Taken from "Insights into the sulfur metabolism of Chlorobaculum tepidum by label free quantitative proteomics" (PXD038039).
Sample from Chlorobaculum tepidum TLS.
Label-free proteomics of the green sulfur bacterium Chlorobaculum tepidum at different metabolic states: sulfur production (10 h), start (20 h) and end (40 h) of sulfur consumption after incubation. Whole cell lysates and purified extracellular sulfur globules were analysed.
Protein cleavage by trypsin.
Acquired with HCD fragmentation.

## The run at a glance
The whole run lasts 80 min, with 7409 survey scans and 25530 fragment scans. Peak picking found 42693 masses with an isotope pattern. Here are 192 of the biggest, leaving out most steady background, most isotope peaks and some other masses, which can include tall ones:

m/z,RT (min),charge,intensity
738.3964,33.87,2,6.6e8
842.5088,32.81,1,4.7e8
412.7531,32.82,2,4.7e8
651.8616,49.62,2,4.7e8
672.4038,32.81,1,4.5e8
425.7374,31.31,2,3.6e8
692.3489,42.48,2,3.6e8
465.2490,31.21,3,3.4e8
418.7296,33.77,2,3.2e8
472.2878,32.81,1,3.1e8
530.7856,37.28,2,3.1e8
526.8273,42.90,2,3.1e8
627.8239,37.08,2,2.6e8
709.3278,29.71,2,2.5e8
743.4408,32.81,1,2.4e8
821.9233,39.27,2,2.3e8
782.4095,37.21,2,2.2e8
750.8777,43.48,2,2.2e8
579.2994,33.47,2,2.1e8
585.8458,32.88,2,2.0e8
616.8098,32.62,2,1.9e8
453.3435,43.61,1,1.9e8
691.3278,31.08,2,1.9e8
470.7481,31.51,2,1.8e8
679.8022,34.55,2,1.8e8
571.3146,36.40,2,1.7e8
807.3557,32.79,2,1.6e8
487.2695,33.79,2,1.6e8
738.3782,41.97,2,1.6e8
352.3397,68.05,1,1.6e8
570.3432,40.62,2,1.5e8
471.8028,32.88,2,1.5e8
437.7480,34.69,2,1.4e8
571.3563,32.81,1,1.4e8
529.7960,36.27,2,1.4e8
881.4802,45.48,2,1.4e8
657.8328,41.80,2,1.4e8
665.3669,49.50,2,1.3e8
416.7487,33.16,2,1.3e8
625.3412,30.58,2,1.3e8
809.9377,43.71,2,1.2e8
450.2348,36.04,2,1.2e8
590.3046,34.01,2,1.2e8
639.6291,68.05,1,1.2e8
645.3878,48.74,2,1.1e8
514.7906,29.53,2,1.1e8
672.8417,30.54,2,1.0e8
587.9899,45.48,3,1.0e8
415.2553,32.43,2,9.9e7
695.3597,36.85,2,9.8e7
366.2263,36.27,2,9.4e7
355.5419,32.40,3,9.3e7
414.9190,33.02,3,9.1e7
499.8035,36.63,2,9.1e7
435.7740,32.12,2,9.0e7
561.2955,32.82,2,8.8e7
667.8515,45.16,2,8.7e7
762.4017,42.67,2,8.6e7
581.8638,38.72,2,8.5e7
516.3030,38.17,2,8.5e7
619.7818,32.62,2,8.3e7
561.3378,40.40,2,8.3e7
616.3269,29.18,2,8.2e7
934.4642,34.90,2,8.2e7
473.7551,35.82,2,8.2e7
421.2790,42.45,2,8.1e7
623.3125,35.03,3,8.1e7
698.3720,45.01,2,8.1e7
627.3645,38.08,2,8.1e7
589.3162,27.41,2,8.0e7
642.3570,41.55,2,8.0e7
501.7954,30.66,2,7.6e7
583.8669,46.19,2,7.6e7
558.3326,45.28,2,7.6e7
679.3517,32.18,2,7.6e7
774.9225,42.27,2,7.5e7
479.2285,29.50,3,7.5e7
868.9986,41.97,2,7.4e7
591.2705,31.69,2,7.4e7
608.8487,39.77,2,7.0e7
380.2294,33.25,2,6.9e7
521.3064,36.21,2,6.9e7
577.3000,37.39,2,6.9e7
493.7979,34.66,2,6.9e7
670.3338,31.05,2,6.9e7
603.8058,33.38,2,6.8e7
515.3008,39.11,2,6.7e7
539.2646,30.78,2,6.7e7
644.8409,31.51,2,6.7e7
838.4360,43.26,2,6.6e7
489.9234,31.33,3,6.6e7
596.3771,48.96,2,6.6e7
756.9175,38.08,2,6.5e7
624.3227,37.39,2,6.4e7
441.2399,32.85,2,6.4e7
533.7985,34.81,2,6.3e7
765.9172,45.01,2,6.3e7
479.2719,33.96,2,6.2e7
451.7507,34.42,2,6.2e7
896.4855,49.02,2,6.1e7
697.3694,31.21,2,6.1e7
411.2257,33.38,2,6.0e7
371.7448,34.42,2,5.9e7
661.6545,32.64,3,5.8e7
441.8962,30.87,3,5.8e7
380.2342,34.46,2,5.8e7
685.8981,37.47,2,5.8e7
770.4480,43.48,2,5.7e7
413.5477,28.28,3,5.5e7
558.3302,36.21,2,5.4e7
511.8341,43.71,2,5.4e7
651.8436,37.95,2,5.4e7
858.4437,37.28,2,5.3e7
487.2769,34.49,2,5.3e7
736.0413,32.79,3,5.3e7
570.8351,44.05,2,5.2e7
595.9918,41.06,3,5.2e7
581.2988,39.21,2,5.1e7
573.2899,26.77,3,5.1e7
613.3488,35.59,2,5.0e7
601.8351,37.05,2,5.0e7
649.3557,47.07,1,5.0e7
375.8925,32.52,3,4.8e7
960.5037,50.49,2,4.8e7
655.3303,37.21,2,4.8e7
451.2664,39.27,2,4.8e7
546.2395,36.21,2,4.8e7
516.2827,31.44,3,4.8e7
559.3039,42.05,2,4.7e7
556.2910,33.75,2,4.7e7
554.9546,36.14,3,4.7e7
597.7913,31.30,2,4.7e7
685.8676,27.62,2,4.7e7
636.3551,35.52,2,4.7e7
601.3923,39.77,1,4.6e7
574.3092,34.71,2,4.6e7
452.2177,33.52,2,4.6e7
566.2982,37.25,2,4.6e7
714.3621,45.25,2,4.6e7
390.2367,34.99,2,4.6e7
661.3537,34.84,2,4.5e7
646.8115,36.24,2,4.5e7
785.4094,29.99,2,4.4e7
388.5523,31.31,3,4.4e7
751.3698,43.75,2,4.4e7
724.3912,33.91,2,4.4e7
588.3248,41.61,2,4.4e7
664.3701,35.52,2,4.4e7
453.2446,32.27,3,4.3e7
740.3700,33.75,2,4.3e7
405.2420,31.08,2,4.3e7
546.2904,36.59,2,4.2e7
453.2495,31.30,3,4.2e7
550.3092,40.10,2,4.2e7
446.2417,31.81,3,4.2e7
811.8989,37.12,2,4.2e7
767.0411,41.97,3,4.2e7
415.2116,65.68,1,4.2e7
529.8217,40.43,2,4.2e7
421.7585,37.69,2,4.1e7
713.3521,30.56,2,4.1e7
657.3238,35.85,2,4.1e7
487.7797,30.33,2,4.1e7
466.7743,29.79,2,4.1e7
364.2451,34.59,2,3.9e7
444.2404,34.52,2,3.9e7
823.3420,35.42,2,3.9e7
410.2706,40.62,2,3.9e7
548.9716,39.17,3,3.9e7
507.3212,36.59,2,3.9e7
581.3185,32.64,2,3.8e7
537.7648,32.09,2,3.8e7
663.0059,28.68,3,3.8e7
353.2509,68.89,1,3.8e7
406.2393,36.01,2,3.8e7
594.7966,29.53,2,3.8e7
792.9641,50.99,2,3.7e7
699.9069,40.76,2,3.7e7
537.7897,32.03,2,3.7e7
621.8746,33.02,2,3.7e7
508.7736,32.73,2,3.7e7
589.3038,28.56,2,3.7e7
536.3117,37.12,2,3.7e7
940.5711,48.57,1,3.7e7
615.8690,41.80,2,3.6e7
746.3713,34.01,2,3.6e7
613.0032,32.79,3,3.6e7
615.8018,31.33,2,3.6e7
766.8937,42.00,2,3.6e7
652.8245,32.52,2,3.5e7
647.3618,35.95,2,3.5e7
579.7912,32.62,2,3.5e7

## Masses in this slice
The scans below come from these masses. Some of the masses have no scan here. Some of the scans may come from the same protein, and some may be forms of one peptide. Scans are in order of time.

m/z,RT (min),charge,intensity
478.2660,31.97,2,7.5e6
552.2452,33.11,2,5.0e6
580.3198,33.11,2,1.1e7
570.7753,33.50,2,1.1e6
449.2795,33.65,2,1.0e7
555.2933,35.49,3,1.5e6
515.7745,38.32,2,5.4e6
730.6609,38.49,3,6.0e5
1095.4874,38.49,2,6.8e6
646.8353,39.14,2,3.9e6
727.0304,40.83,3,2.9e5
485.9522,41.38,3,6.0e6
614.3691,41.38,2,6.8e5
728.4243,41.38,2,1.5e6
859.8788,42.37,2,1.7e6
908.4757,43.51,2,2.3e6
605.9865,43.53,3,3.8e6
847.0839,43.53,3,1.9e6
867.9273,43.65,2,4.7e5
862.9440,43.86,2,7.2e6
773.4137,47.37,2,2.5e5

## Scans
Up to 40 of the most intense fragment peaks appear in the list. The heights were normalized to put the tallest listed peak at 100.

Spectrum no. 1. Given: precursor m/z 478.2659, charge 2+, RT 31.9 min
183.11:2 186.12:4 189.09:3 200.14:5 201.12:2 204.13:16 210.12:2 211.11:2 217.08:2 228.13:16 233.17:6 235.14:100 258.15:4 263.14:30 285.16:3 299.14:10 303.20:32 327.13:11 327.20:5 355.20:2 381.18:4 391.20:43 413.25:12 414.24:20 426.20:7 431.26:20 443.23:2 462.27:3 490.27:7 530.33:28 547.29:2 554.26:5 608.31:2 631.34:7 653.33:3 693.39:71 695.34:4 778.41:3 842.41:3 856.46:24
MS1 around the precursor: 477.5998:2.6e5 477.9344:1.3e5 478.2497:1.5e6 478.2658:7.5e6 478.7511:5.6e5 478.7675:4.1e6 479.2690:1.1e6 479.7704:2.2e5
Putative peptide: VYYVQVGK
Est. probability: 0.99
Could also be: nothing close
Protein: DNA-directed RNA polymerase subunit beta' (rpoC, Q8KG14)
Annotated peaks: 204.13 y2, 303.20 y3, 431.26 y4, 530.33 y5, 693.39 y6, 856.46 y7, 263.14 b2, 426.20 b3, 653.33 b5, 186.12 y2-H2O, 413.25 y4-H2O, 414.24 y4-NH3, 235.14 a2, 200.14 internal-VQ-CO, 228.13 internal-VQ, 285.16 internal-QVG, 299.14 internal-YY-CO, 327.13 internal-YY, 327.20 internal-VQV, 391.20 internal-YVQ, 490.27 internal-YVQV, 554.26 internal-YYVQ
Another precursor seems to contribute: IFSNLSM[Oxidation]K (2+, m/z 478.25): 381.18 y3, 608.31 y5, 695.34 y6, 842.41 y7

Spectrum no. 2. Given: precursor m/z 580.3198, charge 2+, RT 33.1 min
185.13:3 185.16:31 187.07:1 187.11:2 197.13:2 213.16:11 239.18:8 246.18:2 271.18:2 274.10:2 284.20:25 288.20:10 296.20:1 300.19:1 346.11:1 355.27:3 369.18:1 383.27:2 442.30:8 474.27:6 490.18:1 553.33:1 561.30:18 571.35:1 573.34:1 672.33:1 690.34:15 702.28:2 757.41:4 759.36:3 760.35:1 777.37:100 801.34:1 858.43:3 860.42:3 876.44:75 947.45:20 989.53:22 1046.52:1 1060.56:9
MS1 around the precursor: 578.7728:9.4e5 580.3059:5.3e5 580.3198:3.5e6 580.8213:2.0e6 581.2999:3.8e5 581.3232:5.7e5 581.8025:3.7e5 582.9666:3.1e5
Putative peptide: VAIVSESGEIR
Est. probability: 0.99
Could also be: nothing close
Protein: DNA-directed RNA polymerase subunit beta' (rpoC, Q8KG14)
Annotated peaks: 288.20 y2, 474.27 y4, 561.30 y5, 690.34 y6, 777.37 y7, 876.44 y8, 989.53 y9, 1060.56 y10, 284.20 b3, 383.27 b4, 271.18 y2-NH3, 672.33 y6-H2O, 759.36 y7-H2O, 760.35 y7-NH3, 858.43 y8-H2O, 355.27 a4, 185.13 internal-AI, 185.16 internal-IV-CO, 187.07 internal-GE, 187.11 internal-VS, 213.16 internal-IV, 274.10 internal-ESG, 300.19 internal-IVS

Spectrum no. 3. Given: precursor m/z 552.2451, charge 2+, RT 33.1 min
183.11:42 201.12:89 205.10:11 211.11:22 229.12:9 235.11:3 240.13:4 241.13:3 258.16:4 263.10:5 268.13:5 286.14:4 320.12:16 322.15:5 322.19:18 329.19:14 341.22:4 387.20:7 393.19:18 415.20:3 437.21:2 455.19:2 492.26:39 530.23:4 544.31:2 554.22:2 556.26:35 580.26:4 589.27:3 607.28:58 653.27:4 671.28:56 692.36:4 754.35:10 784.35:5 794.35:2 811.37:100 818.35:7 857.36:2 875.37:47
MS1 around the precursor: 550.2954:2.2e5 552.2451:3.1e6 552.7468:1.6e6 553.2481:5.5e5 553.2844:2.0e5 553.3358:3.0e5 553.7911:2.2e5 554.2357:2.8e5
Putative peptide: EVGFDYAM[Oxidation]R
Est. probability: 0.99
Could also be: nothing close
Protein: DNA-directed RNA polymerase subunit beta' (rpoC, Q8KG14)
Annotated peaks: 322.15 y2, 393.19 y3, 556.26 y4, 671.28 y5, 818.35 y6, 875.37 y7, 229.12 b2, 286.14 b3, 258.16 y2-CH4SO, 329.19 y3-CH4SO, 492.26 y4-CH4SO, 607.28 y5-CH4SO, 653.27 y5-H2O, 754.35 y6-CH4SO, 811.37 y7-CH4SO, 857.36 y7-H2O, 211.11 b2-H2O, 268.13 b3-H2O, 415.20 b4-H2O, 530.23 b5-H2O, 201.12 a2, 205.10 internal-GF, 235.11 internal-YA, 263.10 internal-FD, 320.12 internal-GFD

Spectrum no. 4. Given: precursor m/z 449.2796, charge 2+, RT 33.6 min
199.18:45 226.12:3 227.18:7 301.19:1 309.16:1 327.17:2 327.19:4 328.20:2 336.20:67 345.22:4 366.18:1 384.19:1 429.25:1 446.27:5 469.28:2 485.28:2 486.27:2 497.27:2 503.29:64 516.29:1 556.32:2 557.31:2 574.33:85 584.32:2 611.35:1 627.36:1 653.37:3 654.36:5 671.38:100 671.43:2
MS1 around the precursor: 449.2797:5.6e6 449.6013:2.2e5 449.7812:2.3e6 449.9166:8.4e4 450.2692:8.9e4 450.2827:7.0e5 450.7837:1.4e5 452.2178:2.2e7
Putative peptide: LIPAGTGLR
Est. probability: 0.99
Could also be: nothing close
Protein: DNA-directed RNA polymerase subunit beta' (rpoC, Q8KG14)
Annotated peaks: 345.22 y3, 446.27 y4, 503.29 y5, 574.33 y6, 671.38 y7, 336.20 y7(2+), 227.18 b2, 328.20 y3-NH3, 429.25 y4-NH3, 485.28 y5-H2O, 486.27 y5-NH3, 556.32 y6-H2O, 557.31 y6-NH3, 653.37 y7-H2O, 654.36 y7-NH3, 327.19 y7-H2O(2+), 199.18 a2, 226.12 internal-PAG, 327.17 internal-PAGT, 384.19 internal-PAGTG, 497.27 internal-PAGTGL

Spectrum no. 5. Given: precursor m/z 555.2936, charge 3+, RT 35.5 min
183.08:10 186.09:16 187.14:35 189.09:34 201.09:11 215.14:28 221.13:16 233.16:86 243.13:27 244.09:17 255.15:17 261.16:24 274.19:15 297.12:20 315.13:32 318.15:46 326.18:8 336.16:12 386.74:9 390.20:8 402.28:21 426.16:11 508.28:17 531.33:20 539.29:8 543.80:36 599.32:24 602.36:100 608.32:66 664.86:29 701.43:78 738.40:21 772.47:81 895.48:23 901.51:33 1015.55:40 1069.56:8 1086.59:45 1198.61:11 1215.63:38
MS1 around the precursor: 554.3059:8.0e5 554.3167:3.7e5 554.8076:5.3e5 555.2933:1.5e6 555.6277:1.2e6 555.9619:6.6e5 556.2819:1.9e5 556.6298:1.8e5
Putative peptide: STFIEANEAVAEKVR
Est. probability: 0.99
Could also be: nothing close
Protein: DNA-directed RNA polymerase subunit beta' (rpoC, Q8KG14)
Annotated peaks: 274.19 y2, 402.28 y3, 531.33 y4, 602.36 y5, 701.43 y6, 772.47 y7, 386.74 y7(2+), 901.51 y8, 1015.55 y9, 508.28 y9(2+), 1086.59 y10, 543.80 y10(2+), 1215.63 y11, 608.32 y11(2+), 664.86 y12(2+), 738.40 y13(2+), 189.09 b2, 336.16 b3, 1069.56 y10-NH3, 1198.61 y11-NH3, 599.32 y11-H2O(2+), 318.15 b3-H2O, 183.08 internal-EA-H2O, 186.09 internal-AN, 201.09 internal-EA, 215.14 internal-IE-CO, 233.16 internal-FI-CO, 243.13 internal-IE, 244.09 internal-NE, 261.16 internal-FI, 297.12 internal-EAN-H2O, 315.13 internal-EAN, 390.20 internal-FIE

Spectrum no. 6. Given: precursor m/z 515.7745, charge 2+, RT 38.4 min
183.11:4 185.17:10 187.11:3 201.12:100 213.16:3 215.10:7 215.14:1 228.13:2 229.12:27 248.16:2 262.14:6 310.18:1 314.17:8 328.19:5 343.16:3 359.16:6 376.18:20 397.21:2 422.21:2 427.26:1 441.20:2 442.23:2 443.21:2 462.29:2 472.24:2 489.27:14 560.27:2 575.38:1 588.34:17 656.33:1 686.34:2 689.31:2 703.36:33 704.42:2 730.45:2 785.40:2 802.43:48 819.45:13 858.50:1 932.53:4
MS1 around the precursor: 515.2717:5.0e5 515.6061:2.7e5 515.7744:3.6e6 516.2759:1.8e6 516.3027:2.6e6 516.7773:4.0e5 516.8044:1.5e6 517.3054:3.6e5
Putative peptide: DIVDVINDK
Est. probability: 0.99
Could also be: nothing close
Protein: DNA-directed RNA polymerase subunit beta' (rpoC, Q8KG14)
Annotated peaks: 262.14 y2, 376.18 y3, 489.27 y4, 588.34 y5, 703.36 y6, 802.43 y7, 229.12 b2, 328.19 b3, 443.21 b4, 359.16 y3-NH3, 472.24 y4-NH3, 686.34 y6-NH3, 785.40 y7-NH3, 310.18 b3-H2O, 201.12 a2, 187.11 internal-VD-CO, 215.10 internal-VD, 228.13 internal-IN, 314.17 internal-VDV, 343.16 internal-IND, 427.26 internal-IVDV, 442.23 internal-DVIN
Another precursor seems to contribute: VLDELTLTK (2+, m/z 516.30): 213.16 b2, 248.16 y2, 462.29 y4, 575.38 y5, 704.42 y6, 819.45 y7, 932.53 y8

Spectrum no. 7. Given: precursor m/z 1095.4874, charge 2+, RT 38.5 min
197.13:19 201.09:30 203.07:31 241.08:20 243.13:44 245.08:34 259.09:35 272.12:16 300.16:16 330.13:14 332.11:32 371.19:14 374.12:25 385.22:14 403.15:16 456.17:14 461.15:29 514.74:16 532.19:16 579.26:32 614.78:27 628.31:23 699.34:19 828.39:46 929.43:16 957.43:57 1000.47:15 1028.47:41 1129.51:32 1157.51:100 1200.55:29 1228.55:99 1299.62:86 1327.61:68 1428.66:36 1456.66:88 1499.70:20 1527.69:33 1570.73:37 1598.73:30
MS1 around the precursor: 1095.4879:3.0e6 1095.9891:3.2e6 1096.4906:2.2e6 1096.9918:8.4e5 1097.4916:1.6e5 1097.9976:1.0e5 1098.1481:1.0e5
Putative peptide: LRDNEAEEAEAVEAASDEEI
Est. probability: 0.99
Could also be: nothing close
Protein: DNA-directed RNA polymerase subunit beta' (rpoC, Q8KG14)
Annotated peaks: 385.22 b3, 628.31 b5, 699.34 b6, 828.39 b7, 957.43 b8, 1028.47 b9, 1157.51 b10, 579.26 b10(2+), 1228.55 b11, 614.78 b11(2+), 1327.61 b12, 1456.66 b13, 1527.69 b14, 1598.73 b15, 243.13 y2-H2O, 929.43 a8, 1000.47 a9, 1129.51 a10, 1200.55 a11, 1299.62 a12, 1428.66 a13, 1499.70 a14, 1570.73 a15, 201.09 internal-EA, 203.07 internal-SD, 241.08 internal-EE-H2O, 245.08 internal-DE, 259.09 internal-EE, 272.12 internal-AEA, 300.16 internal-EAV, 330.13 internal-EAE, 332.11 internal-SDE, 371.19 internal-AEAV, 374.12 internal-DEE, 403.15 internal-ASDE, 461.15 internal-SDEE

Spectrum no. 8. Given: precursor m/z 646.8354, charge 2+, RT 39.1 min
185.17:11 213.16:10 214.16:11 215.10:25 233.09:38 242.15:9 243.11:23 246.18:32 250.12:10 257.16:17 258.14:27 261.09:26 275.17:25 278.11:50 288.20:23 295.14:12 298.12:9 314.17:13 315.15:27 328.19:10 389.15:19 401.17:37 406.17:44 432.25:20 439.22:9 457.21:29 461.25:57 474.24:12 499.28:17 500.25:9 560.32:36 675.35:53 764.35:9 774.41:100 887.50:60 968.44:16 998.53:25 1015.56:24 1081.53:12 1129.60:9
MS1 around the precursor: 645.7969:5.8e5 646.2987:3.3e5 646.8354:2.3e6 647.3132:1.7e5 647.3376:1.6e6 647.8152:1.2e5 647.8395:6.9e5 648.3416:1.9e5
Putative peptide: YNQIVDVWQK
Est. probability: 0.99
Could also be: nothing close
Protein: DNA-directed RNA polymerase subunit beta' (rpoC, Q8KG14)
Annotated peaks: 275.17 y2, 461.25 y3, 560.32 y4, 675.35 y5, 774.41 y6, 887.50 y7, 1015.56 y8, 1129.60 y9, 278.11 b2, 406.17 b3, 257.16 y2-H2O, 258.14 y2-NH3, 998.53 y8-NH3, 499.28 y8-H2O(2+), 261.09 b2-NH3, 389.15 b3-NH3, 250.12 a2, 185.17 internal-IV-CO, 213.16 internal-IV, 214.16 internal-QI-CO, 215.10 internal-VD, 242.15 internal-QI, 243.11 internal-NQ, 314.17 internal-VDV, 315.15 internal-WQ, 328.19 internal-IVD, 500.25 internal-VDVW

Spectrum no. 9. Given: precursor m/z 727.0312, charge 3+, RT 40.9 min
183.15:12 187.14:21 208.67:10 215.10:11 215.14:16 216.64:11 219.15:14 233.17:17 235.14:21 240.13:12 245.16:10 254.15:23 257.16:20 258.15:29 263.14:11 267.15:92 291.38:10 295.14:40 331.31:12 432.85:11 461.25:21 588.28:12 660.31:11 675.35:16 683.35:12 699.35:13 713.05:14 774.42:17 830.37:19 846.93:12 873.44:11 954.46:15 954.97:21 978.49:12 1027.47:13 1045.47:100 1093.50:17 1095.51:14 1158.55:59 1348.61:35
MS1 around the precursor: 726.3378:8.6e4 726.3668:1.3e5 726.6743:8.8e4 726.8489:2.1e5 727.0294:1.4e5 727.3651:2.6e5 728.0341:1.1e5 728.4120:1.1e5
Relative to scan 8, the neutral mass is about 886.42 Da heavier. Recurring here: scan 8's y3, y5 and y6.
Putative peptide: GTLTDNERYNQIVDVWQK
Est. probability: 0.60
Could also be: none of these (0.40)
Protein: DNA-directed RNA polymerase subunit beta' (rpoC, Q8KG14), if the peptide is right
Annotated peaks: 461.25 y3, 675.35 y5, 774.42 y6, 954.46 y15(2+), 257.16 y2-H2O, 258.15 y2-NH3, 254.15 b3-H2O, 954.97 y15(2+) isotope

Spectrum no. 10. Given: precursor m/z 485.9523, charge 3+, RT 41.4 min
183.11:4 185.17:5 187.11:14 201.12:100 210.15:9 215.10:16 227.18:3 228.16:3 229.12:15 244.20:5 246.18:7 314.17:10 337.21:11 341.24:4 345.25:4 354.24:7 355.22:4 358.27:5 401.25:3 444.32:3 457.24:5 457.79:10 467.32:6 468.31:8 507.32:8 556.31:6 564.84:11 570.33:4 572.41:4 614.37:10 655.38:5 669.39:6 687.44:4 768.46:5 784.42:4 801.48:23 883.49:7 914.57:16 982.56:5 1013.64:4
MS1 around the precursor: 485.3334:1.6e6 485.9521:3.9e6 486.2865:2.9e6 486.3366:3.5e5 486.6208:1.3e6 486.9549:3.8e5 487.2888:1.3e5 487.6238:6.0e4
Against scan 6, this peptide measures about 425.30 Da heavier. Shared peaks include that scan's b2. Shifted by that mass: scan 6's y2 to 687.44 (y6 here), y3 to 801.48 (y7 here), y4 to 914.57 (y8 here), y5 to 1013.64 (y9 here).
Putative peptide: DIVDVINDKVVVK
Est. probability: 0.99
Could also be: nothing close
Protein: DNA-directed RNA polymerase subunit beta' (rpoC, Q8KG14)
Annotated peaks: 246.18 y2, 345.25 y3, 444.32 y4, 572.41 y5, 687.44 y6, 801.48 y7, 401.25 y7(2+), 914.57 y8, 457.79 y8(2+), 1013.64 y9, 507.32 y9(2+), 564.84 y10(2+), 614.37 y11(2+), 229.12 b2, 201.12 a2, 187.11 internal-VD-CO, 215.10 internal-VD, 314.17 internal-VDV, 457.24 internal-NDKV

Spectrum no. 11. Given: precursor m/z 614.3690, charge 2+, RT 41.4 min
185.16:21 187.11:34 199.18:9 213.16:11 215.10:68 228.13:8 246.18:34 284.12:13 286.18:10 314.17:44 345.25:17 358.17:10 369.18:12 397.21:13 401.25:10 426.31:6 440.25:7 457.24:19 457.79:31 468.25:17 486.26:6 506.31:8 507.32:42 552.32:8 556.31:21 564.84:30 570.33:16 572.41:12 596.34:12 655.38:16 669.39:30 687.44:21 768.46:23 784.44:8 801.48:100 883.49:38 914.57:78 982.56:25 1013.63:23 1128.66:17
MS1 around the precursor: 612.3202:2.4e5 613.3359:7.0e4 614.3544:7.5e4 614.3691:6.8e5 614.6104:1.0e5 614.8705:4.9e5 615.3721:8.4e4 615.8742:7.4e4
Compared with scan 10, this peptide measures about 228.11 Da lighter. The two peak together, so the shorter may have broken off the longer in the ion source. The peaks in common include that scan's y6, y7, y7(2+), y8, y8(2+), y9, y9(2+) and y10(2+).
Putative peptide: VDVINDKVVVK
Est. probability: 0.99
Could also be: nothing close
Protein: DNA-directed RNA polymerase subunit beta' (rpoC, Q8KG14)
Annotated peaks: 246.18 y2, 345.25 y3, 572.41 y5, 687.44 y6, 801.48 y7, 401.25 y7(2+), 914.57 y8, 457.79 y8(2+), 1013.63 y9, 507.32 y9(2+), 1128.66 y10, 564.84 y10(2+), 215.10 b2, 314.17 b3, 883.49 b8, 982.56 b9, 426.31 y4-H2O, 187.11 a2, 286.18 a3, 185.16 internal-VI-CO, 213.16 internal-VI, 228.13 internal-IN, 358.17 internal-NDK, 457.24 internal-NDKV

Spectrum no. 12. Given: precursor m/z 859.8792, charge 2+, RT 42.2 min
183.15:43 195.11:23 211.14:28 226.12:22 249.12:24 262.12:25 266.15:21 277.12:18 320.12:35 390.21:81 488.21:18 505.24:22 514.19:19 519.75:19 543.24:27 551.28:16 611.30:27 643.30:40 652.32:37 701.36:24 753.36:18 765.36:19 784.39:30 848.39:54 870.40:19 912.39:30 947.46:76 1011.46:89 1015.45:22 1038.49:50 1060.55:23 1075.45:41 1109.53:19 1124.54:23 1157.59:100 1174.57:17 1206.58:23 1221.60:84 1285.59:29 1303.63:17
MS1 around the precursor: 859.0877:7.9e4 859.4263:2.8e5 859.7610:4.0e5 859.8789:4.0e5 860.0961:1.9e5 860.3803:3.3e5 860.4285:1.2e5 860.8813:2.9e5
Putative peptide: DGFNPLYM[Oxidation]M[Oxidation]LDSGAR
Est. probability: 0.99
Could also be: nothing close
Protein: DNA-directed RNA polymerase subunit beta' (rpoC, Q8KG14)
Annotated peaks: 390.21 y4, 505.24 y5, 765.36 y7, 912.39 y8, 1075.45 y9, 1285.59 y11, 643.30 y11(2+), 320.12 b3, 488.21 y5-NH3, 701.36 y7-CH4SO, 848.39 y8-CH4SO, 1011.46 y9-CH4SO, 1124.54 y10-CH4SO, 1221.60 y11-CH4SO, 611.30 y11-CH4SO(2+), 514.19 b5-NH3

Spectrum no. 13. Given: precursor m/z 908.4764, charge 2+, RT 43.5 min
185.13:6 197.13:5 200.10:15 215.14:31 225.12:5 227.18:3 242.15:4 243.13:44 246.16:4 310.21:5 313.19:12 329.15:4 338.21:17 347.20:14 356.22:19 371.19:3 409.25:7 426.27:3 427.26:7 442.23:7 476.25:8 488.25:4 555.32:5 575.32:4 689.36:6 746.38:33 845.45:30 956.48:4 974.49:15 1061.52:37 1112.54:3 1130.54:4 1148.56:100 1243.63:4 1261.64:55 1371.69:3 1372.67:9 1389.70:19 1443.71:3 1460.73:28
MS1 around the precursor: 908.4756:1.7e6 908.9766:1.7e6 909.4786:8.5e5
Putative peptide: ELIAQLSSEVGNVETAR
Est. probability: 0.99
Could also be: nothing close
Protein: DNA-directed RNA polymerase subunit beta' (rpoC, Q8KG14)
Annotated peaks: 246.16 y2, 347.20 y3, 476.25 y4, 575.32 y5, 689.36 y6, 746.38 y7, 845.45 y8, 974.49 y9, 1061.52 y10, 1148.56 y11, 1261.64 y12, 1389.70 y13, 1460.73 y14, 243.13 b2, 356.22 b3, 427.26 b4, 555.32 b5, 956.48 y9-H2O, 1130.54 y11-H2O, 1243.63 y12-H2O, 1371.69 y13-H2O, 1372.67 y13-NH3, 1443.71 y14-NH3, 225.12 b2-H2O, 338.21 b3-H2O, 409.25 b4-H2O, 215.14 a2, 185.13 internal-IA, 200.10 internal-AQ, 227.18 internal-LI, 242.15 internal-QL, 313.19 internal-IAQ, 426.27 internal-LIAQ

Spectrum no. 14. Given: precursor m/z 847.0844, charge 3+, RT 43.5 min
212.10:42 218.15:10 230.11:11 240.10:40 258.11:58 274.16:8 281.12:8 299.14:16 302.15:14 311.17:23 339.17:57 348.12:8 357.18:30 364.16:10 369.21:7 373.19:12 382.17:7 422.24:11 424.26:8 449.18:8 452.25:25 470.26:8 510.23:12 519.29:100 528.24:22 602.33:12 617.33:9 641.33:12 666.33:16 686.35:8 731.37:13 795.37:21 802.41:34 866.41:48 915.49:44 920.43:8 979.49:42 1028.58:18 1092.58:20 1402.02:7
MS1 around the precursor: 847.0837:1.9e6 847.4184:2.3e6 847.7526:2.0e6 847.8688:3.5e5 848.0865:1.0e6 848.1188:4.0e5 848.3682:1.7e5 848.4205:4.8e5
Putative peptide: EQVLFSSEPNSTQIIAEM[Oxidation]PGFAK
Est. probability: 0.99
Could also be: nothing close
Protein: DNA-directed RNA polymerase subunit beta' (rpoC, Q8KG14)
Annotated peaks: 218.15 y2, 422.24 y4, 519.29 y5, 666.33 y6, 795.37 y7, 866.41 y8, 979.49 y9, 1092.58 y10, 258.11 b2, 357.18 b3, 470.26 b4, 617.33 b5, 920.43 b8, 602.33 y6-CH4SO, 731.37 y7-CH4SO, 802.41 y8-CH4SO, 915.49 y9-CH4SO, 1028.58 y10-CH4SO, 240.10 b2-H2O, 339.17 b3-H2O, 452.25 b4-H2O, 686.35 b6-H2O, 230.11 a2, 212.10 internal-PN, 281.12 internal-PNS-H2O, 299.14 internal-PNS, 302.15 internal-PGF, 348.12 internal-AEM[Oxidation], 373.19 internal-PGFA, 449.18 internal-M[Oxidation]PGF, 528.24 internal-PNSTQ, 641.33 internal-PNSTQI

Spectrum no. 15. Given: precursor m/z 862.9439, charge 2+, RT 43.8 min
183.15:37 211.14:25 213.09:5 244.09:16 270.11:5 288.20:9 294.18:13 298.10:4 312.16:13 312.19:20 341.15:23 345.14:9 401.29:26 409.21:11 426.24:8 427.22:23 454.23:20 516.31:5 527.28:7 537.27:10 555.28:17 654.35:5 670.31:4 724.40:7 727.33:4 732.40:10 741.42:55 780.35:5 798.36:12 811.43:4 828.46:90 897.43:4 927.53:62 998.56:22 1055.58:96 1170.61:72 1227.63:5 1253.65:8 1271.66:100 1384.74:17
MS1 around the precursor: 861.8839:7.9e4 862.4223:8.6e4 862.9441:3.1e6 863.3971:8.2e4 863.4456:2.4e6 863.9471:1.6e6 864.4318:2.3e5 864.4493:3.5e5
Putative peptide: AGDPLTDGAVSPQDILR
Est. probability: 0.99
Could also be: nothing close
Protein: DNA-directed RNA polymerase subunit beta' (rpoC, Q8KG14)
Annotated peaks: 288.20 y2, 401.29 y3, 516.31 y4, 741.42 y6, 828.46 y7, 927.53 y8, 998.56 y9, 1055.58 y10, 1170.61 y11, 1271.66 y12, 1384.74 y13, 244.09 b3, 341.15 b4, 454.23 b5, 555.28 b6, 670.31 b7, 727.33 b8, 798.36 b9, 897.43 b10, 724.40 y6-NH3, 811.43 y7-NH3, 1253.65 y12-H2O, 732.40 y14-H2O(2+), 537.27 b6-H2O, 780.35 b9-H2O, 426.24 a5, 527.28 a6, 183.15 internal-PL-CO, 211.14 internal-PL, 213.09 internal-DP, 270.11 internal-GDP, 294.18 internal-PLT-H2O, 312.19 internal-PLT, 345.14 internal-TDGA, 427.22 internal-DPLT

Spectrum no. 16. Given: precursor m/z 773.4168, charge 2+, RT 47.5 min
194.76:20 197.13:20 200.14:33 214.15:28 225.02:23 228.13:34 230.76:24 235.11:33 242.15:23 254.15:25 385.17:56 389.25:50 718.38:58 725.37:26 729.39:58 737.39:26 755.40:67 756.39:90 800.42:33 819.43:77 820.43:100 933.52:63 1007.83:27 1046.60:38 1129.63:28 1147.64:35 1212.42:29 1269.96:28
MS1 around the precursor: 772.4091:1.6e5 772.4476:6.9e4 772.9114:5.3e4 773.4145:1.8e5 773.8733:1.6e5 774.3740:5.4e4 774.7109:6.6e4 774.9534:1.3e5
Putative peptide: no confident match

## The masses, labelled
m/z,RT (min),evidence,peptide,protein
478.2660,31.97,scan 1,VYYVQVGK,rpoC
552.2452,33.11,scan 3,EVGFDYAM[Oxidation]R,rpoC
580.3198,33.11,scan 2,VAIVSESGEIR,rpoC
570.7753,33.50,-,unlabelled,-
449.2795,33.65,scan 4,LIPAGTGLR,rpoC
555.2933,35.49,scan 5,STFIEANEAVAEKVR,rpoC
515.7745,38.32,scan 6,DIVDVINDK,rpoC
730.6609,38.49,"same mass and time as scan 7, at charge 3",LRDNEAEEAEAVEAASDEEI,rpoC
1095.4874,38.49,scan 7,LRDNEAEEAEAVEAASDEEI,rpoC
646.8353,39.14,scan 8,YNQIVDVWQK,rpoC
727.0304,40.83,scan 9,GTLTDNERYNQIVDVWQK (uncertain),"rpoC, if the peptide is right"
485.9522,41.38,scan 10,DIVDVINDKVVVK,rpoC
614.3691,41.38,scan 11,VDVINDKVVVK,rpoC
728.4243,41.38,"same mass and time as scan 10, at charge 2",DIVDVINDKVVVK,rpoC
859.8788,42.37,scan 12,DGFNPLYM[Oxidation]M[Oxidation]LDSGAR,rpoC
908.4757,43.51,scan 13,ELIAQLSSEVGNVETAR,rpoC
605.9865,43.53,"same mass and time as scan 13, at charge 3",ELIAQLSSEVGNVETAR,rpoC
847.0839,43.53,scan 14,EQVLFSSEPNSTQIIAEM[Oxidation]PGFAK,rpoC
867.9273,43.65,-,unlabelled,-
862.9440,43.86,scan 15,AGDPLTDGAVSPQDILR,rpoC
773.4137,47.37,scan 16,unlabelled,-

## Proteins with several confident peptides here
- Scans 1, 2, 3, 4, 5, 6, 7, 8, 10, 11, 12, 13, 14 and 15: 14 peptides of DNA-directed RNA polymerase subunit beta' (rpoC, Q8KG14). These scans cover residues 661-677, 684-692, 737-746, 764-778, 902-914, 1079-1101, 1143-1153, 1244-1251, 1263-1279, 1341-1355, 1456-1464 and 1471-1490 of its 1490 residues. Scan 9 may belong here too.